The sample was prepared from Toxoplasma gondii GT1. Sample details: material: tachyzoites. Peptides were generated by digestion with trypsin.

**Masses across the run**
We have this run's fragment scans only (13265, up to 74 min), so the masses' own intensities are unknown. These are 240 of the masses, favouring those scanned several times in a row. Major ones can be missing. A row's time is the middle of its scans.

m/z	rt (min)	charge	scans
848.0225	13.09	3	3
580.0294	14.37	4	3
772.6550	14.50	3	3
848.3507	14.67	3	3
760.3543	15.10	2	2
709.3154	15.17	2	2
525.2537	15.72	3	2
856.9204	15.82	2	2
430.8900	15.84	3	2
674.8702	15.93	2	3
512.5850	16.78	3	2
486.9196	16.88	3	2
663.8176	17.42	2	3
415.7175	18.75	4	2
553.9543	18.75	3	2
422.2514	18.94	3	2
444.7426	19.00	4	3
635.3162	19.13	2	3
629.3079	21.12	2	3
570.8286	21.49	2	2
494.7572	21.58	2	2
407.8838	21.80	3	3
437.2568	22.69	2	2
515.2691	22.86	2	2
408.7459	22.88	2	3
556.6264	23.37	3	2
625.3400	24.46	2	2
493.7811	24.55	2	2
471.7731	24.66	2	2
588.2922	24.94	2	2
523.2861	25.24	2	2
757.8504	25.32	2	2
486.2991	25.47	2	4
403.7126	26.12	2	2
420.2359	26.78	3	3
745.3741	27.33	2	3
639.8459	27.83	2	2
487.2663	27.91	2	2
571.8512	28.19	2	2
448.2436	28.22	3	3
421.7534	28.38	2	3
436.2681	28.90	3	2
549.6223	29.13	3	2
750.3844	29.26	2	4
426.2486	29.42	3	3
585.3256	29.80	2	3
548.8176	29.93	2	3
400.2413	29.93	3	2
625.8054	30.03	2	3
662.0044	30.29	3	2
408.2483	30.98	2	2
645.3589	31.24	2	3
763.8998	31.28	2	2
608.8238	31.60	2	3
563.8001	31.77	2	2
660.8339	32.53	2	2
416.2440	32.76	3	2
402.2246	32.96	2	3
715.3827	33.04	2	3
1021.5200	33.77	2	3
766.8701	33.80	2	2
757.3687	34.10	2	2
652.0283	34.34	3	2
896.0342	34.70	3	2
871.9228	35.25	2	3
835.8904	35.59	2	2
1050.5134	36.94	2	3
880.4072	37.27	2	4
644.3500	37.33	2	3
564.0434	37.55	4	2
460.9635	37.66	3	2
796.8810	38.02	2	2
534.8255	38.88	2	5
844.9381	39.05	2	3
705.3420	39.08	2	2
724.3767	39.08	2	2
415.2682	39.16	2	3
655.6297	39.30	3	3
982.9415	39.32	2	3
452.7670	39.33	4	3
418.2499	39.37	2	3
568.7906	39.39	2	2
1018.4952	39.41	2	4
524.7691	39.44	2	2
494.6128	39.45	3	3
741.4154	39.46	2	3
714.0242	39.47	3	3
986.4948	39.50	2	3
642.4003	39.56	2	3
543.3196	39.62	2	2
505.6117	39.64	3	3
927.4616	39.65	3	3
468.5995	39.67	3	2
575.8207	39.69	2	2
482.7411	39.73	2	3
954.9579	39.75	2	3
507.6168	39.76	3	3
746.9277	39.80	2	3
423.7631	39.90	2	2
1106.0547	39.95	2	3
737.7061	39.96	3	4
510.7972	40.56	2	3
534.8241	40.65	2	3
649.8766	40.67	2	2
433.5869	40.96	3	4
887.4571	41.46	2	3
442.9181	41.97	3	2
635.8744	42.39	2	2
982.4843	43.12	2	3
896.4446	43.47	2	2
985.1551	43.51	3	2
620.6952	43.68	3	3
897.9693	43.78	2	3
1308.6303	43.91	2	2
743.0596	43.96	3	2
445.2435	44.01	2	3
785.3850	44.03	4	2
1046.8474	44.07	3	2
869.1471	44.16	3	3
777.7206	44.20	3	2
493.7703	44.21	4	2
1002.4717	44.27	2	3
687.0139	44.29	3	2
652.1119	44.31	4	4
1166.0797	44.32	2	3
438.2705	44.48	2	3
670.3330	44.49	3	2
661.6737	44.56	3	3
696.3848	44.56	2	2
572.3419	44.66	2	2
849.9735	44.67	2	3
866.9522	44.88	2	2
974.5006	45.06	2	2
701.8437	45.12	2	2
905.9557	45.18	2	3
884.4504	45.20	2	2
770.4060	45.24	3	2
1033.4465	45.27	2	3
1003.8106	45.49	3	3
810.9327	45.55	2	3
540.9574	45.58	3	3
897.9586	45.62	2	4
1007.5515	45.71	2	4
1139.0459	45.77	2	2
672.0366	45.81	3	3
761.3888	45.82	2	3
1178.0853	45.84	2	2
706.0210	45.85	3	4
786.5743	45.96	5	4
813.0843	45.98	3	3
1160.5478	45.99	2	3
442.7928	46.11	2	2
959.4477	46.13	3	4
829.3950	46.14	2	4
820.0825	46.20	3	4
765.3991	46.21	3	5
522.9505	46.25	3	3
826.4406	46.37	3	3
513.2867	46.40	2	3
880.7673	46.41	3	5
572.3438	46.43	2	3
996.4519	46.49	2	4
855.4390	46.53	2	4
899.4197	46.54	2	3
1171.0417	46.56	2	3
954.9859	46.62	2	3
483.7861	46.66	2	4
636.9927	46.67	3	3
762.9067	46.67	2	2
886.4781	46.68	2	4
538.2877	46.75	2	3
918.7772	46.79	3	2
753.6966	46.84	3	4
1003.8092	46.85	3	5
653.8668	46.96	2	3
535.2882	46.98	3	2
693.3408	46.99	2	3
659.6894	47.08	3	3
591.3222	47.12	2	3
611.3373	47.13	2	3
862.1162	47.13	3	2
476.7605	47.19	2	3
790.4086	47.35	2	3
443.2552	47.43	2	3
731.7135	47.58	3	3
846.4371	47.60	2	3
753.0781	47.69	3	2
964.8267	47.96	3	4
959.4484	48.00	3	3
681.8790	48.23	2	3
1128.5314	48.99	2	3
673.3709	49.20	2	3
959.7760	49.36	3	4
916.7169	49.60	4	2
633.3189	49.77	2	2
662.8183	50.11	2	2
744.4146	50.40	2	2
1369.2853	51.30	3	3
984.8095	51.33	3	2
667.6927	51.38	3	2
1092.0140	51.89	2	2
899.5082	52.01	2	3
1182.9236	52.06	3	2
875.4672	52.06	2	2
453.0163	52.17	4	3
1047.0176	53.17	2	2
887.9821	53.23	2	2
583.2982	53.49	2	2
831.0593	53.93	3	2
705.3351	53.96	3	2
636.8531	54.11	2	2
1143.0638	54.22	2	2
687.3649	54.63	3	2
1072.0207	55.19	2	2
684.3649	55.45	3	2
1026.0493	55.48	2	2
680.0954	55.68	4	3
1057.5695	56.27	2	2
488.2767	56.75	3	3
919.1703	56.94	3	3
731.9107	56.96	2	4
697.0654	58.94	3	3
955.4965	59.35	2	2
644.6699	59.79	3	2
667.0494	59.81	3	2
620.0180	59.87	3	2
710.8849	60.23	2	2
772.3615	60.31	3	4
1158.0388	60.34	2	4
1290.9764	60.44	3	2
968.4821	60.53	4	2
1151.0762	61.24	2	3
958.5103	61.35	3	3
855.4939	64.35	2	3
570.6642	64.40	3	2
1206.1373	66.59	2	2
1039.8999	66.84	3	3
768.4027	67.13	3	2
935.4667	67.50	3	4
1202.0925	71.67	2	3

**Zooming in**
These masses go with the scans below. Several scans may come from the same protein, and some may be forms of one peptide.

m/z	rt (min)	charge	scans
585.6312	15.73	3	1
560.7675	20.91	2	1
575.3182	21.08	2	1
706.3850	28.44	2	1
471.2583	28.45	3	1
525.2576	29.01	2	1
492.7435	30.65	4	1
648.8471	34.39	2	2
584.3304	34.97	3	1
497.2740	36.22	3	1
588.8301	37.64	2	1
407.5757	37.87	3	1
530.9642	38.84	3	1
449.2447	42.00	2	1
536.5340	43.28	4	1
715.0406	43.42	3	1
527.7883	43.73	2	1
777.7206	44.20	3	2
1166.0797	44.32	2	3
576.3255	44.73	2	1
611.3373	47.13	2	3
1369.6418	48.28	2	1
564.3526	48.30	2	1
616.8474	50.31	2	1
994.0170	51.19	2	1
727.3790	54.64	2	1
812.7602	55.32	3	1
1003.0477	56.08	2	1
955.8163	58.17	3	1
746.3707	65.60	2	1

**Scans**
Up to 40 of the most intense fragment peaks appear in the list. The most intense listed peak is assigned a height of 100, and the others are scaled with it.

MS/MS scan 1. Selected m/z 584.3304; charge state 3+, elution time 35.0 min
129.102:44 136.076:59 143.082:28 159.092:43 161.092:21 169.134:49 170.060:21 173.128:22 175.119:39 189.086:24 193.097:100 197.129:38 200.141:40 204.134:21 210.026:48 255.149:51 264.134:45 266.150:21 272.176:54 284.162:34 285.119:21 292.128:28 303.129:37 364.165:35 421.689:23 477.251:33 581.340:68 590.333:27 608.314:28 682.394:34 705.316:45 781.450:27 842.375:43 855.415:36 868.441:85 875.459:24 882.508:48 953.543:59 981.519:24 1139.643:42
Fragment ions:
y5	581.340
y6	682.394
y7	781.450
y8	882.508
y9	953.543
y11	1139.643
b2	189.086
b3	303.129
y1-H2O	129.102
b3-H2O	285.119
a2	161.092
internal-PVS-H2O	266.150
internal-PVS	284.162
Possible peptides:
1) STNLPVSVATVTPHLSK, 0.99
Protein: Putative polyphosphoinositide binding protein (TGGT1_237000, A0A125YYL0)

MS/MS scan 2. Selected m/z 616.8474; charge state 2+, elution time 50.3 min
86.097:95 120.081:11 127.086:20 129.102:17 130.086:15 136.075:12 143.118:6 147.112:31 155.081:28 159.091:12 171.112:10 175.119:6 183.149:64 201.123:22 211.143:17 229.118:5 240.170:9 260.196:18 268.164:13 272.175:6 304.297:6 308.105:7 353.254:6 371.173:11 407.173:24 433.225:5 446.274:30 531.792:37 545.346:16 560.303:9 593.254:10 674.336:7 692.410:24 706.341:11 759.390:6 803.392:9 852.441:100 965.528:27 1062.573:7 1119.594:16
Fragment ions:
y1	147.112
y2	260.196
y3	446.274
y4	545.346
y5	692.410
y6	852.441
y7	965.528
y8	1062.573
y8^2	531.792
y9	1119.594
y9^2	560.303
b2	171.112
b3	268.164
y1-H2O	129.102
y1-NH3	130.086
a2	143.118
a3	240.170
internal-GP-CO	127.086
internal-GP	155.081
internal-PI-CO	183.149
internal-PI	211.143
internal-C(cam)F	308.105
internal-PIC(cam)	371.173
internal-C(cam)FV	407.173
internal-FVW	433.225
internal-C(cam)FVW	593.254
internal-PIC(cam)FVW	803.392
Imm-L/I	86.097
Imm-F	120.081
Imm-W	159.091
Possible peptides:
1) IGPIC(cam)FVWLK, 0.99
Protein: Kelch repeat-containing protein (TGRH88_079570, A0A7J6K5D1)

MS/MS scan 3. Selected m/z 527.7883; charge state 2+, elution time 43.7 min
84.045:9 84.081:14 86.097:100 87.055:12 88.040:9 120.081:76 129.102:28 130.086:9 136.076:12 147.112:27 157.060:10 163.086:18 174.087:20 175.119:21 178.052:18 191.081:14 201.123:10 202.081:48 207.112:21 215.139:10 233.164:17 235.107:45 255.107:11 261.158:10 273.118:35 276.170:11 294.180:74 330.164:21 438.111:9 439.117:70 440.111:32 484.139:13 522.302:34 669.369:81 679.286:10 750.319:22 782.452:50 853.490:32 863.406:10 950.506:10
Fragment ions:
y1	175.119
y4	522.302
y5	669.369
y6	782.452
y7	853.490
b2	202.081
b3	273.118
b3-H2O	255.107
a1	87.055
a2	174.087
internal-FS-CO	207.112
internal-LF-CO	233.164
internal-FS	235.107
internal-LF	261.158
Imm-L/I	86.097
Imm-F	120.081
Possible peptides:
1) NSALFSFLR, 0.99
Protein: DNA-directed RNA polymerase subunit (TGGT1_244880, S7USW6)

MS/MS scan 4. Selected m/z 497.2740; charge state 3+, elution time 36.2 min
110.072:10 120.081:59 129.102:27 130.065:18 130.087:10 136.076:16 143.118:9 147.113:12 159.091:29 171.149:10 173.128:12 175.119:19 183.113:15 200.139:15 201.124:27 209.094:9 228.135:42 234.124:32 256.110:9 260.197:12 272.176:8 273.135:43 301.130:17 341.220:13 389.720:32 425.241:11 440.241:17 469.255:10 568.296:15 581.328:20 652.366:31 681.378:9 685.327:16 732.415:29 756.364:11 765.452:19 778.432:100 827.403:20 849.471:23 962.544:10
Fragment ions:
y1	175.119
y3	440.241
y4	568.296
y5	681.378
y6	778.432
y6^2	389.720
y7	849.471
y7^2	425.241
b2	301.130
a2	273.135
internal-INL	341.220
Imm-H	110.072
Imm-W	159.091
Possible peptides:
1) NWINLAPLQHQR, 0.99
Protein: Kelch repeat-containing protein (TGRH88_079570, A0A7J6K5D1)

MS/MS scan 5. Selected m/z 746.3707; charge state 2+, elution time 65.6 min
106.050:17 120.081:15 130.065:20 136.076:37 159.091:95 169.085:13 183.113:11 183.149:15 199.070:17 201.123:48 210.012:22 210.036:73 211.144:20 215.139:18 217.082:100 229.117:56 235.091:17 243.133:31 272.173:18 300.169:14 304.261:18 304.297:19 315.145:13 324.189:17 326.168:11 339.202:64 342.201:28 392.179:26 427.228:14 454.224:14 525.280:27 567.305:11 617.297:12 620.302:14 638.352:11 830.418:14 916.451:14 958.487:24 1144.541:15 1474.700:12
Fragment ions:
y1	106.050
y2	235.091
b2	229.117
b3	342.201
b5	620.302
b7	830.418
b8	958.487
b9	1144.541
y2-H2O	217.082
b3-H2O	324.189
a2	201.123
internal-PL-CO	183.149
internal-PL	211.144
internal-LE-CO	215.139
internal-LE	243.133
internal-WL-CO	272.173
internal-WL	300.169
internal-QW	315.145
internal-DPL	326.168
internal-PLQ	339.202
internal-IYD	392.179
internal-DPLQ	454.224
internal-PLQW	525.280
Imm-Y	136.076
Imm-W	159.091
Possible peptides:
1) EVIYDPLQWLES, 0.99
Protein: Kelch repeat-containing protein (TGRH88_079570, A0A7J6K5D1)

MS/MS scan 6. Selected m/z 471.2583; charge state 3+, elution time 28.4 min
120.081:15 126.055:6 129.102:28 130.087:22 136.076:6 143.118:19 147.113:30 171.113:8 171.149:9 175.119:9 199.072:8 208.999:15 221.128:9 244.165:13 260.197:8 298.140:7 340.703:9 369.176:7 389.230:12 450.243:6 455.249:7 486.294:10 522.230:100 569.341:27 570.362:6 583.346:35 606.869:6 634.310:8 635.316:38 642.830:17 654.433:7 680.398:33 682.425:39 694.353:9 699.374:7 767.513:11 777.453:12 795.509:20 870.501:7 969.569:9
Fragment ions:
y1	147.113
y4	486.294
y5	583.346
y6	680.398
y6^2	340.703
y7	777.453
y7^2	389.230
b4	522.230
b5	635.316
y1-H2O	129.102
y1-NH3	130.087
Imm-Y	136.076
Possible peptides:
1) RSYDIPPPPLEK, 0.98
Protein: Phosphoglycerate mutase (TGGT1_297060, S7UKZ1)

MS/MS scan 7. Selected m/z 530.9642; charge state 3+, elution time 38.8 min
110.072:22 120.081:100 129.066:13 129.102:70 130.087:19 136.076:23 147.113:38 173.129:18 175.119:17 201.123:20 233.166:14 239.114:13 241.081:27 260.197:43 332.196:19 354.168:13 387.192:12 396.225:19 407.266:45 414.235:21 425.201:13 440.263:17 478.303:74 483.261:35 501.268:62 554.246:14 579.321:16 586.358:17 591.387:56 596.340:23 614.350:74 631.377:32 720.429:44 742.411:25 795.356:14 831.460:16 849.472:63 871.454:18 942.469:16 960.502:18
Fragment ions: nothing assigned
Possible peptides: no peptide assigned

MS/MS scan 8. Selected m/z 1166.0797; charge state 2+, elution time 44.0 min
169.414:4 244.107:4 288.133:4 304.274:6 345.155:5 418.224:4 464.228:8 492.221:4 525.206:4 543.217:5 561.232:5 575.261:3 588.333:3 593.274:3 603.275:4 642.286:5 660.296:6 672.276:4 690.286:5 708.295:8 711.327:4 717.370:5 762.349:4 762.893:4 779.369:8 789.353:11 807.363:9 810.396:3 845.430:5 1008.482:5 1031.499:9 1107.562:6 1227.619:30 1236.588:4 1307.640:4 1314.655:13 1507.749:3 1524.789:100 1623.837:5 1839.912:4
Fragment ions:
y4	418.224
y6	588.333
y7	717.370
y8	845.430
y10	1031.499
y12	1227.619
y13	1314.655
y15	1524.789
y15^2	762.893
y16	1623.837
y18	1839.912
b4	492.221
b5	593.274
b6	708.295
b7	807.363
y15-NH3	1507.749
b3-H2O	288.133
b5-H2O	575.261
b6-H2O	690.286
b7-H2O	789.353
a4	464.228
a7	779.369
internal-GW	244.107
internal-TGW	345.155
Possible peptides:
1) FTGWTDVPLSPVGEQEAVEAAK, 0.99
Protein: Phosphoglycerate mutase (TGGT1_297060, S7UKZ1)

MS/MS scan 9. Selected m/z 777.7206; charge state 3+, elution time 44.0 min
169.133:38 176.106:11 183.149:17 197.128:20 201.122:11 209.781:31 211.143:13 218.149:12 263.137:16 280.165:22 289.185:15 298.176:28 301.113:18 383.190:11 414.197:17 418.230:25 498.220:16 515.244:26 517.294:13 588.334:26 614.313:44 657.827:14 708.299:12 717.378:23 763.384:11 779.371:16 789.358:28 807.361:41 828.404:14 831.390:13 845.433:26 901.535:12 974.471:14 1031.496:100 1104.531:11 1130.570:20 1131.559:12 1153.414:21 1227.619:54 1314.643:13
The same neutral mass as scan 8, at another charge and at about the same time. The peaks in common include scan 8's b7, y4, y6, y7, y8, y10, y12 and y13.
Fragment ions:
y2	218.149
y3	289.185
y4	418.230
y5	517.294
y6	588.334
y7	717.378
y8	845.433
y9	974.471
y10	1031.496
y11	1130.570
y12	1227.619
y12^2	614.313
y13	1314.643
y13^2	657.827
b6	708.299
b7	807.361
b10	1104.531
y2-NH3	201.122
y8-NH3	828.404
b7-H2O	789.358
a7	779.371
internal-VP-CO	169.133
internal-PL-CO	183.149
internal-VP	197.128
internal-PL	211.143
internal-PLS-H2O	280.165
internal-PLS	298.176
internal-PVGE	383.190
internal-VGEQ	414.197
Possible peptides:
1) FTGWTDVPLSPVGEQEAVEAAK, 0.99
Protein: Phosphoglycerate mutase (TGGT1_297060, S7UKZ1)

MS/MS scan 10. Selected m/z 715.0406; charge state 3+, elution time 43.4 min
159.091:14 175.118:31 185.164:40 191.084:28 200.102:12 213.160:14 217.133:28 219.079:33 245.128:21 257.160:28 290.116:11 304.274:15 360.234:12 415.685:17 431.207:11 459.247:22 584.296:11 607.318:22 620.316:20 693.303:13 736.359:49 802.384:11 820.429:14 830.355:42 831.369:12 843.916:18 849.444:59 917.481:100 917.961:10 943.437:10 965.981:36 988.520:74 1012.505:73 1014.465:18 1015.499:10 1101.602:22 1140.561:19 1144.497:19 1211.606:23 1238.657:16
Fragment ions:
y1	175.118
y3	360.234
y5	620.316
y7	820.429
y8	917.481
y8^2	459.247
y9	988.520
y10	1101.602
y11	1238.657
y14^2	843.916
y16^2	965.981
b2	213.160
a2	185.164
internal-PF-CO	217.133
internal-PF	245.128
internal-PFW	431.207
internal-PFWFD	693.303
internal-PFWFDH	830.355
Imm-W	159.091
Possible peptides:
1) VLPFWFDHIAPSIMEGKR, 0.99
Protein: Phosphoglycerate mutase (TGGT1_297060, S7UKZ1)

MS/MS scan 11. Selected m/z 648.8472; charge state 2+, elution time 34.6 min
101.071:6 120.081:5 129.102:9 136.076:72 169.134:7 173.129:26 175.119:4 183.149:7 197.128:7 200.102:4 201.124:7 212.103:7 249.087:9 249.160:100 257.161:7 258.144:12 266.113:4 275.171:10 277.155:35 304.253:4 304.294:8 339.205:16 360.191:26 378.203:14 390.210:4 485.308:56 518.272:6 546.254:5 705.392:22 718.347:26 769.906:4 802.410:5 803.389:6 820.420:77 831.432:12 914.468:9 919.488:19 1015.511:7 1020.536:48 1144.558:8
Fragment ions: nothing assigned
Possible peptides: none found

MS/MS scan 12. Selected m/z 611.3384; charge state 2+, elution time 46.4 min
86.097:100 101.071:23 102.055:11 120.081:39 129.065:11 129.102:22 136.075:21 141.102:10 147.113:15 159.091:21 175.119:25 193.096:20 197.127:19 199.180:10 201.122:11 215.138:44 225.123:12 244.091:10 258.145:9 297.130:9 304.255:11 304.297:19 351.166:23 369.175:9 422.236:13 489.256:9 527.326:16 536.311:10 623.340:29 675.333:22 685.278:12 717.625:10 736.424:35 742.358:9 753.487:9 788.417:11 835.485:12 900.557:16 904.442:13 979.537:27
Fragment ions:
y1	147.113
y4	536.311
y5	623.340
y6	736.424
y7	835.485
y9	979.537
y1-H2O	129.102
y2-H2O	258.145
b2-H2O	225.123
b4-H2O	369.175
a1	102.055
a2	215.138
internal-IS	201.122
Imm-L/I	86.097
Imm-F	120.081
Possible peptides:
1) EIGSVISFLEK, 0.99
Protein: Uncharacterized protein (TGGT1_288040, S7UQ67)

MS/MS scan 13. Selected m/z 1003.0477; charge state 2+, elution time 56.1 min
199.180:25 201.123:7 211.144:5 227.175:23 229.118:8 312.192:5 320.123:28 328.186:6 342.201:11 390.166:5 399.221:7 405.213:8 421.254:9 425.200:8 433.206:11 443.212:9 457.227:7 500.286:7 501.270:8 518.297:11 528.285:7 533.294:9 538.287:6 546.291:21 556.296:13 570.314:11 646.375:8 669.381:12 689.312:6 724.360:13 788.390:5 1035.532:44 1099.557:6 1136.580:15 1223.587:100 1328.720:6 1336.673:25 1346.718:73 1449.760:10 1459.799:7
Fragment ions:
y5	533.294
y6	646.375
y9	1035.532
y10	1136.580
y12	1346.718
y13	1459.799
b2	227.175
b5	546.291
b5-H2O	528.285
a2	199.180
a5	518.297
internal-PLT	312.192
internal-FGD	320.123
internal-PYE	390.166
internal-LGEV	399.221
internal-IFGD	433.206
internal-PYELGE	689.312
Possible peptides:
1) LIFGDLPLTPYELGEVTK, 0.90
Protein: Putative polyphosphoinositide binding protein (TGGT1_237000, A0A125YYL0)
Probable second peptide in the scan: EVVDLLLPLSSDSTDFVR (2+, m/z 1003.03): b2 229.118, b3 328.186, y3 421.254, b4 443.212, b5 556.296, b6 669.381, y6 724.360, y11 1223.587, y12 1336.673, y13 1449.760

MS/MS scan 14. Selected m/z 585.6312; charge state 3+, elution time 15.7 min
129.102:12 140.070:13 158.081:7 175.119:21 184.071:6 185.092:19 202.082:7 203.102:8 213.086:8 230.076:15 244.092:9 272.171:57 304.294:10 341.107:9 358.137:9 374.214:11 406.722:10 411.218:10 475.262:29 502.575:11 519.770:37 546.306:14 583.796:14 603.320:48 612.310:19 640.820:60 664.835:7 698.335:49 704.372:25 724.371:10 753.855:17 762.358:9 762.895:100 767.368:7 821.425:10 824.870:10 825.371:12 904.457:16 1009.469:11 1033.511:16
Fragment ions:
y1	175.119
y3	374.214
y4	475.262
y5	546.306
y6	603.320
y7	704.372
y14^2	664.835
y16^2	762.895
b14^2	640.820
b2-H2O	213.086
b10-H2O	904.457
b11-H2O	1033.511
a2	203.102
internal-GGE	244.092
Possible peptides:
1) ETPVRPAGGGETGATAQR, 0.90
Protein: Uncharacterized protein (TGGT1_288040, S7UQ67)

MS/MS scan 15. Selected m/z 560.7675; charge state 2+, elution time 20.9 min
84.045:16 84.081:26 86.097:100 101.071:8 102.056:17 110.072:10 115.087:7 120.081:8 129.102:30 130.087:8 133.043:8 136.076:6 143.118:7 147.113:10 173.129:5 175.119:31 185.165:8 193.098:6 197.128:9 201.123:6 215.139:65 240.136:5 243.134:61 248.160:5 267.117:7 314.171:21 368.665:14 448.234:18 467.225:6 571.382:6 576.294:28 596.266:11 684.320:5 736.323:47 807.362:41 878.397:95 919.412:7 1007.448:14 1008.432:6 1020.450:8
Fragment ions:
y1	175.119
y3	448.234
y4	576.294
y5	736.323
y5^2	368.665
y6	807.362
y7	878.397
y8	1007.448
b2	243.134
b3	314.171
a2	215.139
Imm-E-H2O	84.045
Imm-L/I	86.097
Imm-Q	101.071
Imm-E	102.056
Imm-C(cam)	133.043
Possible peptides:
1) LEAAC(cam)QC(cam)IR, 0.99
Protein: Succinate--CoA ligase [ADP-forming] subunit beta, mitochondrial (TGGT1_309752, A0A125YHZ3)

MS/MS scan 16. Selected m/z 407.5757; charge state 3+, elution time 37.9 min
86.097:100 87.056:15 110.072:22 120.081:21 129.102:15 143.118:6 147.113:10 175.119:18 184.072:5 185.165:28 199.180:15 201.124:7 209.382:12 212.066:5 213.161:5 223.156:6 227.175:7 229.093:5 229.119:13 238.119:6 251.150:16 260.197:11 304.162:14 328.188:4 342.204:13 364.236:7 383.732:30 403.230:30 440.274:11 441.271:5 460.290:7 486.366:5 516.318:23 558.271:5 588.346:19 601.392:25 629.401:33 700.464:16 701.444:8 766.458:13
Fragment ions:
y1	175.119
y2	304.162
y3	403.230
y4	516.318
y5	629.401
y6	766.458
y6^2	383.732
y7^2	440.274
b2	229.093
b2-NH3	212.066
a1	87.056
internal-LV-CO	185.165
internal-LL-CO	199.180
internal-VE-CO	201.124
internal-LV	213.161
internal-LH-CO	223.156
internal-LL	227.175
internal-VE	229.119
internal-LH	251.150
internal-LVE	342.204
internal-LLH	364.236
Imm-L/I	86.097
Imm-H	110.072
Possible peptides:
1) NNLLHLLVER, 0.99
Protein: DNA-directed RNA polymerase subunit (TGGT1_244880, S7USW6)

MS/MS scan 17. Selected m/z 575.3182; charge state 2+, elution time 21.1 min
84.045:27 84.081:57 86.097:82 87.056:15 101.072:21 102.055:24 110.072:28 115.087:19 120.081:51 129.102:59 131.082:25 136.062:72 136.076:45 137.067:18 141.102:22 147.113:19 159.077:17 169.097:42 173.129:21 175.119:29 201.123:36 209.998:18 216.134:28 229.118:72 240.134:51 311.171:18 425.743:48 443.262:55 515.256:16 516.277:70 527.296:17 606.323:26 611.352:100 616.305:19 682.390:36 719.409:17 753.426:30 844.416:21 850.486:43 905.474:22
Fragment ions:
y1	147.113
y5	443.262
y7	611.352
y8	682.390
y9	753.426
y10	850.486
y10^2	425.743
b2	229.118
y1-H2O	129.102
a2	201.123
internal-APA	240.134
internal-APAA	311.171
Imm-E-H2O	84.045
Imm-K-NH3	84.081
Imm-E	102.055
Possible peptides:
1) VEAPAAPAPGAAK, 0.99
Protein: Acetyltransferase, GNAT family protein (TGGT1_260010, A0A125YJ51)

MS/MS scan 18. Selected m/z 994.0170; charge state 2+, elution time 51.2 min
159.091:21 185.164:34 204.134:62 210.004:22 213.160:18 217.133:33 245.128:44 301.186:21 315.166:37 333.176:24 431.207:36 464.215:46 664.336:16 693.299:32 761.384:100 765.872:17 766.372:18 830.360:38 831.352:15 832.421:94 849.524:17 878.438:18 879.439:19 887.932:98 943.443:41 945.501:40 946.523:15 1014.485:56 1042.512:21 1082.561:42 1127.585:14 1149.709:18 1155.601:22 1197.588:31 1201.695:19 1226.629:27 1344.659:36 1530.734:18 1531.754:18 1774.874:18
Against scan 10, this peptide measures about 156.08 Da lighter. The peaks in common include scan 10's b2. Moved by the same mass: scan 10's y7 to 664.336 (y6 here), y8 to 761.384 (y7 here), y9 to 832.421 (y8 here), y10 to 945.501 (y9 here), y11 to 1082.561 (y10 here).
Fragment ions:
y2	204.134
y3	333.176
y4	464.215
y6	664.336
y7	761.384
y8	832.421
y9	945.501
y10	1082.561
y11	1197.588
y12	1344.659
y13	1530.734
y13^2	765.872
y15	1774.874
y15^2	887.932
b2	213.160
b8	1042.512
b9	1155.601
b10	1226.629
y3-H2O	315.166
a2	185.164
internal-PF-CO	217.133
internal-PF	245.128
internal-PFW	431.207
internal-PFWFD	693.299
internal-PFWFDH	830.360
Imm-W	159.091
y13^2 isotope	766.372
Possible peptides:
1) VLPFWFDHIAPSIMEGK, 0.99
Protein: Phosphoglycerate mutase (TGGT1_297060, S7UKZ1)

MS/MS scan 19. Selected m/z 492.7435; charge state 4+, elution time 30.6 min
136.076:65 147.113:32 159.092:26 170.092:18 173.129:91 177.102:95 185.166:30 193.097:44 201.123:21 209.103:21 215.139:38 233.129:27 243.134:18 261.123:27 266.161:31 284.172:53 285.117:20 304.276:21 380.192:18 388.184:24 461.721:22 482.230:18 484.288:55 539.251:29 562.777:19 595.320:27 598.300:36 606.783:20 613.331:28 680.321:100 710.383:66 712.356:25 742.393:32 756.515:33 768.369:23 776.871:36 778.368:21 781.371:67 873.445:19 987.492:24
Fragment ions:
y1	147.113
y2	284.172
y4	484.288
y5	613.331
y6	710.383
y7	873.445
y8	987.492
y9^2	562.777
y10^2	598.300
y12^2	712.356
y13^2	776.871
y2-H2O	266.161
y5-H2O	595.320
y13-NH3^2	768.369
b4-H2O	285.117
b10-H2O^2	482.230
b11-H2O^2	539.251
internal-SI-CO	173.129
internal-SI	201.123
internal-AH	209.103
internal-IE-CO	215.139
internal-YP-CO	233.129
internal-IE	243.134
internal-YP	261.123
Imm-Y	136.076
Possible peptides:
1) GGTSIEDIAHNYPESIHK, 0.99
Protein: Succinate--CoA ligase [ADP-forming] subunit beta, mitochondrial (TGGT1_309752, A0A125YHZ3)

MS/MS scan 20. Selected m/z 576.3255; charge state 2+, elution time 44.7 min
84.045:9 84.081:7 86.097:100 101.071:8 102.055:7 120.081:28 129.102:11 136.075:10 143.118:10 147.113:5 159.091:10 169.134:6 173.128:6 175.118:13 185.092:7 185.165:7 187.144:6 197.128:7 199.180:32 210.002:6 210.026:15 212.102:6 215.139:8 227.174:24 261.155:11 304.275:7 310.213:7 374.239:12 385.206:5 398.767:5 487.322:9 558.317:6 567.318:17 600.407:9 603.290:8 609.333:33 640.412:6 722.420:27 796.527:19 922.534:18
Fragment ions:
y1	175.118
y5	609.333
y6	722.420
y8	922.534
b2-H2O	212.102
a1	101.071
precursor-H2O^2	567.318
internal-IL-CO	199.180
internal-IL	227.174
Imm-Q-NH3	84.045
Imm-L/I	86.097
Imm-F	120.081
Possible peptides:
1) QTSILSFLSR, 0.90
Protein: DNA ligase (TGGT1_208580, S7UJM7)

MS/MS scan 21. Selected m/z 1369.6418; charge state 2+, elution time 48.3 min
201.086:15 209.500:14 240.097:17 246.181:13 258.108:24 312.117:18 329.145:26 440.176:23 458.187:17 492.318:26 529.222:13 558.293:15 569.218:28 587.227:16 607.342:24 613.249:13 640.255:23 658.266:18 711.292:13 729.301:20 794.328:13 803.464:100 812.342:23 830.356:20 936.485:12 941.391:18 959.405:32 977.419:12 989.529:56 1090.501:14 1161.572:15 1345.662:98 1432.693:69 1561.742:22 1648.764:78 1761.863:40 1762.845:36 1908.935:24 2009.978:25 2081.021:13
Fragment ions:
y2	246.181
y4	492.318
y5	607.342
y7	803.464
y9	989.529
y11	1161.572
y13	1345.662
y14	1432.693
y15	1561.742
y16	1648.764
y17	1761.863
y18	1908.935
y19	2009.978
y20	2081.021
b2	201.086
b4	458.187
b5	587.227
b6	658.266
b7	729.301
b8	830.356
b9	977.419
b10	1090.501
b3-H2O	312.117
b4-H2O	440.176
b5-H2O	569.218
b6-H2O	640.255
b7-H2O	711.292
b8-H2O	812.342
b9-H2O	959.405
internal-EQ-H2O	240.097
internal-EQ	258.108
internal-AEQ	329.145
internal-PVDFV	558.293
Possible peptides:
1) EAEQEAATFLSESPSGDGEPVDFVVK, 0.99
Protein: Succinate--CoA ligase [ADP-forming] subunit beta, mitochondrial (TGGT1_309752, A0A125YHZ3)

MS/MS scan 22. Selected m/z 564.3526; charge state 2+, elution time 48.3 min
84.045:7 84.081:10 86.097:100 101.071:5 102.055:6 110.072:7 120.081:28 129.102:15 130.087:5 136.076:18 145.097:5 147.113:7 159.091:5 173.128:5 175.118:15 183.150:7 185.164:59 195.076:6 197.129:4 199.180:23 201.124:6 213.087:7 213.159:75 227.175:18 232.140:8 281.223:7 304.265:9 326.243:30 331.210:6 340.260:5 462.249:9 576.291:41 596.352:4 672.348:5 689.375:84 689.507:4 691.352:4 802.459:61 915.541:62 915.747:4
Fragment ions:
y1	175.118
y2	232.140
y3	331.210
y4	462.249
y5	576.291
y6	689.375
y7	802.459
y8	915.541
b2	213.159
b3	326.243
y6-NH3	672.348
a2	185.164
internal-LL-CO	199.180
internal-LL	227.175
internal-LLL	340.260
Imm-L/I	86.097
Possible peptides:
1) VLLLLNMVGR, 0.99
Protein: G-patch domain-containing protein (TGGT1_214820, S7W5T1)

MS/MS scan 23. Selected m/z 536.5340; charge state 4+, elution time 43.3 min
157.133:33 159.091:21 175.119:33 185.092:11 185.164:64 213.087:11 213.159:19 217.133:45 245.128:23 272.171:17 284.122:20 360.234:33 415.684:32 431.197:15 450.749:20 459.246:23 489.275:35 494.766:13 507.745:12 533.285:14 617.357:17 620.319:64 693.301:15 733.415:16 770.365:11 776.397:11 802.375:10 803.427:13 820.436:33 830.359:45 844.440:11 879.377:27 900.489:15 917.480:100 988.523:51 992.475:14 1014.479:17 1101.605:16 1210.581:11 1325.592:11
Same neutral mass as scan 10, in a different charge state and at about the same time. The peaks in common include that scan's y1, y3, y5, y7, y8, y8^2, y9 and y10.
Fragment ions:
y1	175.119
y3	360.234
y4	489.275
y5	620.319
y7	820.436
y8	917.480
y8^2	459.246
y9	988.523
y9^2	494.766
y10	1101.605
b2	213.159
a2	185.164
internal-PS	185.092
internal-PF-CO	217.133
internal-PF	245.128
internal-IMEG	431.197
internal-PFWFD	693.301
internal-PFWFDH	830.359
Imm-W	159.091
Possible peptides:
1) VLPFWFDHIAPSIMEGKR, 0.99
Protein: Phosphoglycerate mutase (TGGT1_297060, S7UKZ1)

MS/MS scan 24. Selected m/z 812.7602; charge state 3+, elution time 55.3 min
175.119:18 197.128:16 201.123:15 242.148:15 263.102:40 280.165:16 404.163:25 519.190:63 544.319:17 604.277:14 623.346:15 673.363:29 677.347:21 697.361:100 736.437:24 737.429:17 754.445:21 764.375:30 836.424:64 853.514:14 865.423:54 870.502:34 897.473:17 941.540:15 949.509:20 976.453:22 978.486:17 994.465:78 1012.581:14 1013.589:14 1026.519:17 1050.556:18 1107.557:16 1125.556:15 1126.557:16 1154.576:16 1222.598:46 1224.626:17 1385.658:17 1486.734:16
Fragment ions:
y1	175.119
y4	544.319
y5	673.363
y6	836.424
y7	949.509
y8	1050.556
y10	1222.598
y11	1385.658
b2	242.148
b7	754.445
b6-H2O	623.346
b7-H2O	736.437
Possible peptides:
1) QLNLATLPVTYGDTLYEQLQR, 0.99
Protein: Acetyltransferase, GNAT family protein (TGGT1_260010, A0A125YJ51)

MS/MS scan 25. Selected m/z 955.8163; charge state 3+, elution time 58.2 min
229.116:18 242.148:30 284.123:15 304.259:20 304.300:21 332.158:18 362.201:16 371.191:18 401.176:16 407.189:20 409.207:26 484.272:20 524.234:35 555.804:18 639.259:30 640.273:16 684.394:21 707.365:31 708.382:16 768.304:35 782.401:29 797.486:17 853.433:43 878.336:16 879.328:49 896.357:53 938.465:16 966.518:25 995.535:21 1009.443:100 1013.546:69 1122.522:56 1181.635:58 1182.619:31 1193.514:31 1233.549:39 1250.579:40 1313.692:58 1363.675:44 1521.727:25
Fragment ions:
y3	409.207
y4	524.234
y5	639.259
y6	768.304
y7	896.357
y8	1009.443
y9	1122.522
y10	1250.579
y11	1363.675
y13	1521.727
b2	229.116
b6	684.394
b7	797.486
b9	1013.546
b10^2	555.804
b11	1181.635
y7-H2O	878.336
y7-NH3	879.328
y10-NH3	1233.549
b9-H2O	995.535
b13-H2O^2	707.365
internal-LQ	242.148
internal-DPA	284.123
internal-PAY	332.158
internal-LQE	371.191
internal-LLQE	484.272
Possible peptides:
1) EVLKDVLTDPAYSALQLLQEDDFDK, 0.99
Protein: Succinate--CoA ligase [ADP-forming] subunit beta, mitochondrial (TGGT1_309752, A0A125YHZ3)

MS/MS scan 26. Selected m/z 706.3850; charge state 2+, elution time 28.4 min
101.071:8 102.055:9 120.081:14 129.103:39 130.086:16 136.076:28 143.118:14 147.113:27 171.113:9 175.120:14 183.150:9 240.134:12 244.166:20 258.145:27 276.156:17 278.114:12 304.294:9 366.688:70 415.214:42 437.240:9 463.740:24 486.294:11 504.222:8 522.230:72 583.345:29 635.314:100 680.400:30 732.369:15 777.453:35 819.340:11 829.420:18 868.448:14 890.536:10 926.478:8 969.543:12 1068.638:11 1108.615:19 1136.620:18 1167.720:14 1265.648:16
Same neutral mass as scan 6, at another charge and at about the same time. Shared peaks include scan 6's b4, b5, y1, y4, y5, y6 and y7.
Fragment ions:
y1	147.113
y2	276.156
y4	486.294
y5	583.345
y6	680.400
y7	777.453
y8	890.536
b4	522.230
b5	635.314
b6	732.369
b6^2	366.688
b7	829.420
b7^2	415.214
b8	926.478
b8^2	463.740
b10	1136.620
b11	1265.648
y1-H2O	129.103
y1-NH3	130.086
y2-H2O	258.145
b4-H2O	504.222
a10	1108.615
internal-PPLE	437.240
Imm-E	102.055
Imm-Y	136.076
Possible peptides:
1) RSYDIPPPPLEK, 0.99
Protein: Phosphoglycerate mutase (TGGT1_297060, S7UKZ1)

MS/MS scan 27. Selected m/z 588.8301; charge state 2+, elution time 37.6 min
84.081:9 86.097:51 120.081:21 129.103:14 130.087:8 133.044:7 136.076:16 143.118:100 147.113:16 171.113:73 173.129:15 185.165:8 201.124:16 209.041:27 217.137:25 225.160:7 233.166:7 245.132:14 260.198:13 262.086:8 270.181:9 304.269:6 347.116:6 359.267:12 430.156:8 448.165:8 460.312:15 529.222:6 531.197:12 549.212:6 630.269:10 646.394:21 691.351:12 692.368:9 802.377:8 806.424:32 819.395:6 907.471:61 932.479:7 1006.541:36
Fragment ions:
y1	147.113
y2	260.198
y3	359.267
y4	460.312
y5	646.394
y6	806.424
y7	907.471
y8	1006.541
b2	171.113
b3	270.181
y1-H2O	129.103
y1-NH3	130.087
a2	143.118
internal-VT-CO	173.129
internal-VT	201.124
internal-TC(cam)	262.086
internal-C(cam)W	347.116
internal-TC(cam)W-H2O	430.156
internal-TC(cam)W	448.165
internal-TC(cam)WT	549.212
Imm-K-NH3	84.081
Imm-L/I	86.097
Imm-C(cam)	133.044
Possible peptides:
1) AVVTC(cam)WTVLK, 0.99
Protein: Phosphoglycerate mutase (TGGT1_297060, S7UKZ1)

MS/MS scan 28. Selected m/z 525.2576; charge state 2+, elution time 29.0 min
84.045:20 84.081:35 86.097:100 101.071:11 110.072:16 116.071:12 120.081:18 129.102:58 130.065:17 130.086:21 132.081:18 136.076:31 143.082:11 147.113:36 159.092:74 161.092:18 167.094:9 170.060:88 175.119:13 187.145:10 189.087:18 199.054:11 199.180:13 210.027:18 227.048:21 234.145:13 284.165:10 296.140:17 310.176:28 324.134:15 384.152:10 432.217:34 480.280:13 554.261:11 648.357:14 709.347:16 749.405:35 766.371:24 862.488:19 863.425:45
Fragment ions:
y1	147.113
y2	310.176
y4	480.280
y6	709.347
y7	766.371
y8	863.425
y8^2	432.217
y1-H2O	129.102
y1-NH3	130.086
internal-PGND	384.152
Imm-K-NH3	84.081
Imm-Y	136.076
Imm-W	159.092
Possible peptides:
1) WPGNDAVYK, 0.99
Protein: Phosphoglycerate mutase (TGGT1_297060, S7UKZ1)

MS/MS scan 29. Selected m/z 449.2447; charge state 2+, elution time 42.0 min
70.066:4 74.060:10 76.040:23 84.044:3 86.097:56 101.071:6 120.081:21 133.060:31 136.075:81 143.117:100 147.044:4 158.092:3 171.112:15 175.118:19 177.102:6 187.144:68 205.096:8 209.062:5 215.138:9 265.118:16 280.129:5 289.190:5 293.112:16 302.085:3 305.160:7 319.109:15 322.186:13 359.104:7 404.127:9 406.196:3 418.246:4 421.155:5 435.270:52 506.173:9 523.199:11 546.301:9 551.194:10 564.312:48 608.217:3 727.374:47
Fragment ions:
y1	175.118
y2	322.186
y3	435.270
y4	564.312
y5	727.374
b2	171.112
y1-NH3	158.092
y2-NH3	305.160
y3-NH3	418.246
y4-H2O	546.301
a2	143.117
internal-YE-CO	265.118
internal-YE	293.112
internal-LYE	406.196
Imm-E-H2O	84.044
Imm-L/I	86.097
Imm-F	120.081
Imm-Y	136.075
Possible peptides:
1) GLYELFR, 0.99
Protein: Succinate--CoA ligase [ADP-forming] subunit beta, mitochondrial (TGGT1_309752, A0A125YHZ3)

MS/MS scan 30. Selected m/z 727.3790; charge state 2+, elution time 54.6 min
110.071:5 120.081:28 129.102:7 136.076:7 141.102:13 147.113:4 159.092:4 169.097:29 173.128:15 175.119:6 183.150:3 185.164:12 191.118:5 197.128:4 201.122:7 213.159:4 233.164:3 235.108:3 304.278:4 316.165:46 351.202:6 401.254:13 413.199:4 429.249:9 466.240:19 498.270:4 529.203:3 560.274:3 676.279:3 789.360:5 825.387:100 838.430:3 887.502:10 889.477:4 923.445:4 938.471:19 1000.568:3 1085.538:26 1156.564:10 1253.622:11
Fragment ions:
y1	175.119
y4	466.240
y7	825.387
y7^2	413.199
y8	938.471
y9	1085.538
y10	1156.564
y11	1253.622
b2	201.122
b4-H2O	351.202
b5-H2O	498.270
a2	173.128
internal-PA-CO	141.102
internal-PA	169.097
internal-PAF	316.165
internal-LPAF	429.249
Imm-F	120.081
Possible peptides:
1) SLPAFLPFDFGSR, 0.99
Protein: DNA-directed RNA polymerase subunit (TGGT1_244880, S7USW6)

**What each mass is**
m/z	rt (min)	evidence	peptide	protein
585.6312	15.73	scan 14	ETPVRPAGGGETGATAQR	Uncharacterized protein (S7UQ67)
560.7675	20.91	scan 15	LEAAC(cam)QC(cam)IR	Succinate--CoA ligase [ADP-forming] subunit beta, mitochondrial (A0A125YHZ3)
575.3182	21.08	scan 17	VEAPAAPAPGAAK	Acetyltransferase, GNAT family protein (A0A125YJ51)
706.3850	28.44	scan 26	RSYDIPPPPLEK	Phosphoglycerate mutase (S7UKZ1)
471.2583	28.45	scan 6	RSYDIPPPPLEK	Phosphoglycerate mutase (S7UKZ1)
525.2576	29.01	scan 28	WPGNDAVYK	Phosphoglycerate mutase (S7UKZ1)
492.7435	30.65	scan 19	GGTSIEDIAHNYPESIHK	Succinate--CoA ligase [ADP-forming] subunit beta, mitochondrial (A0A125YHZ3)
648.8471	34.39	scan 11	unknown	-
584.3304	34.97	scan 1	STNLPVSVATVTPHLSK	Putative polyphosphoinositide binding protein (A0A125YYL0)
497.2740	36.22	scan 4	NWINLAPLQHQR	Kelch repeat-containing protein (A0A7J6K5D1)
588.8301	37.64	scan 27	AVVTC(cam)WTVLK	Phosphoglycerate mutase (S7UKZ1)
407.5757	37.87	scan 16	NNLLHLLVER	DNA-directed RNA polymerase subunit (S7USW6)
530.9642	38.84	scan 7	unknown	-
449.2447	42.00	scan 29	GLYELFR	Succinate--CoA ligase [ADP-forming] subunit beta, mitochondrial (A0A125YHZ3)
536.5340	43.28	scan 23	VLPFWFDHIAPSIMEGKR	Phosphoglycerate mutase (S7UKZ1)
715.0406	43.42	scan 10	VLPFWFDHIAPSIMEGKR	Phosphoglycerate mutase (S7UKZ1)
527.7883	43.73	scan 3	NSALFSFLR	DNA-directed RNA polymerase subunit (S7USW6)
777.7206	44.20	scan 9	FTGWTDVPLSPVGEQEAVEAAK	Phosphoglycerate mutase (S7UKZ1)
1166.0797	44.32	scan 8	FTGWTDVPLSPVGEQEAVEAAK	Phosphoglycerate mutase (S7UKZ1)
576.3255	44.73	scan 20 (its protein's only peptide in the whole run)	QTSILSFLSR	DNA ligase (S7UJM7) (rests on one peptide)
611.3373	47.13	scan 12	EIGSVISFLEK	Uncharacterized protein (S7UQ67)
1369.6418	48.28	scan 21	EAEQEAATFLSESPSGDGEPVDFVVK	Succinate--CoA ligase [ADP-forming] subunit beta, mitochondrial (A0A125YHZ3)
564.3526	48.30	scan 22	VLLLLNMVGR	G-patch domain-containing protein (S7W5T1)
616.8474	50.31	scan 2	IGPIC(cam)FVWLK	Kelch repeat-containing protein (A0A7J6K5D1)
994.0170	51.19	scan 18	VLPFWFDHIAPSIMEGK	Phosphoglycerate mutase (S7UKZ1)
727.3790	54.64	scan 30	SLPAFLPFDFGSR	DNA-directed RNA polymerase subunit (S7USW6)
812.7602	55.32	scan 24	QLNLATLPVTYGDTLYEQLQR	Acetyltransferase, GNAT family protein (A0A125YJ51)
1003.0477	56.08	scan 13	LIFGDLPLTPYELGEVTK	Putative polyphosphoinositide binding protein (A0A125YYL0)
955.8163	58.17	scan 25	EVLKDVLTDPAYSALQLLQEDDFDK	Succinate--CoA ligase [ADP-forming] subunit beta, mitochondrial (A0A125YHZ3)
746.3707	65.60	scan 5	EVIYDPLQWLES	Kelch repeat-containing protein (A0A7J6K5D1)

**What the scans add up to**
- Scans 1 and 13: 2 peptides of Putative polyphosphoinositide binding protein (TGGT1_237000, A0A125YYL0). These scans cover residues 88-105 and 154-170 of its 335 residues.
- Scans 2, 4 and 5: 3 peptides of Kelch repeat-containing protein (TGRH88_079570, A0A7J6K5D1). These scans cover residues 191-202, 374-383 and 889-900 of its 900 residues.
- Scans 3, 16 and 30: 3 peptides of DNA-directed RNA polymerase subunit (TGGT1_244880, S7USW6). These scans cover residues 348-356, 793-802 and 1691-1703 of its 2768 residues.
- Scans 6, 8, 9, 10, 18, 23, 26, 27 and 28: 6 peptides of Phosphoglycerate mutase (TGGT1_297060, S7UKZ1). These scans cover residues 111-132, 152-161, 206-217, 222-230 and 250-267 of its 339 residues.
- Scans 12 and 14: 2 peptides of Uncharacterized protein (TGGT1_288040, S7UQ67). These scans cover residues 468-478 and 797-814 of its 1287 residues.
- Scans 15, 19, 21, 25 and 29: 5 peptides of Succinate--CoA ligase [ADP-forming] subunit beta, mitochondrial (TGGT1_309752, A0A125YHZ3). These scans cover residues 101-126, 217-234, 262-277 and 447-471 of its 498 residues.
- Scans 17 and 24: 2 peptides of Acetyltransferase, GNAT family protein (TGGT1_260010, A0A125YJ51). These scans cover residues 58-78 and 100-112 of its 236 residues.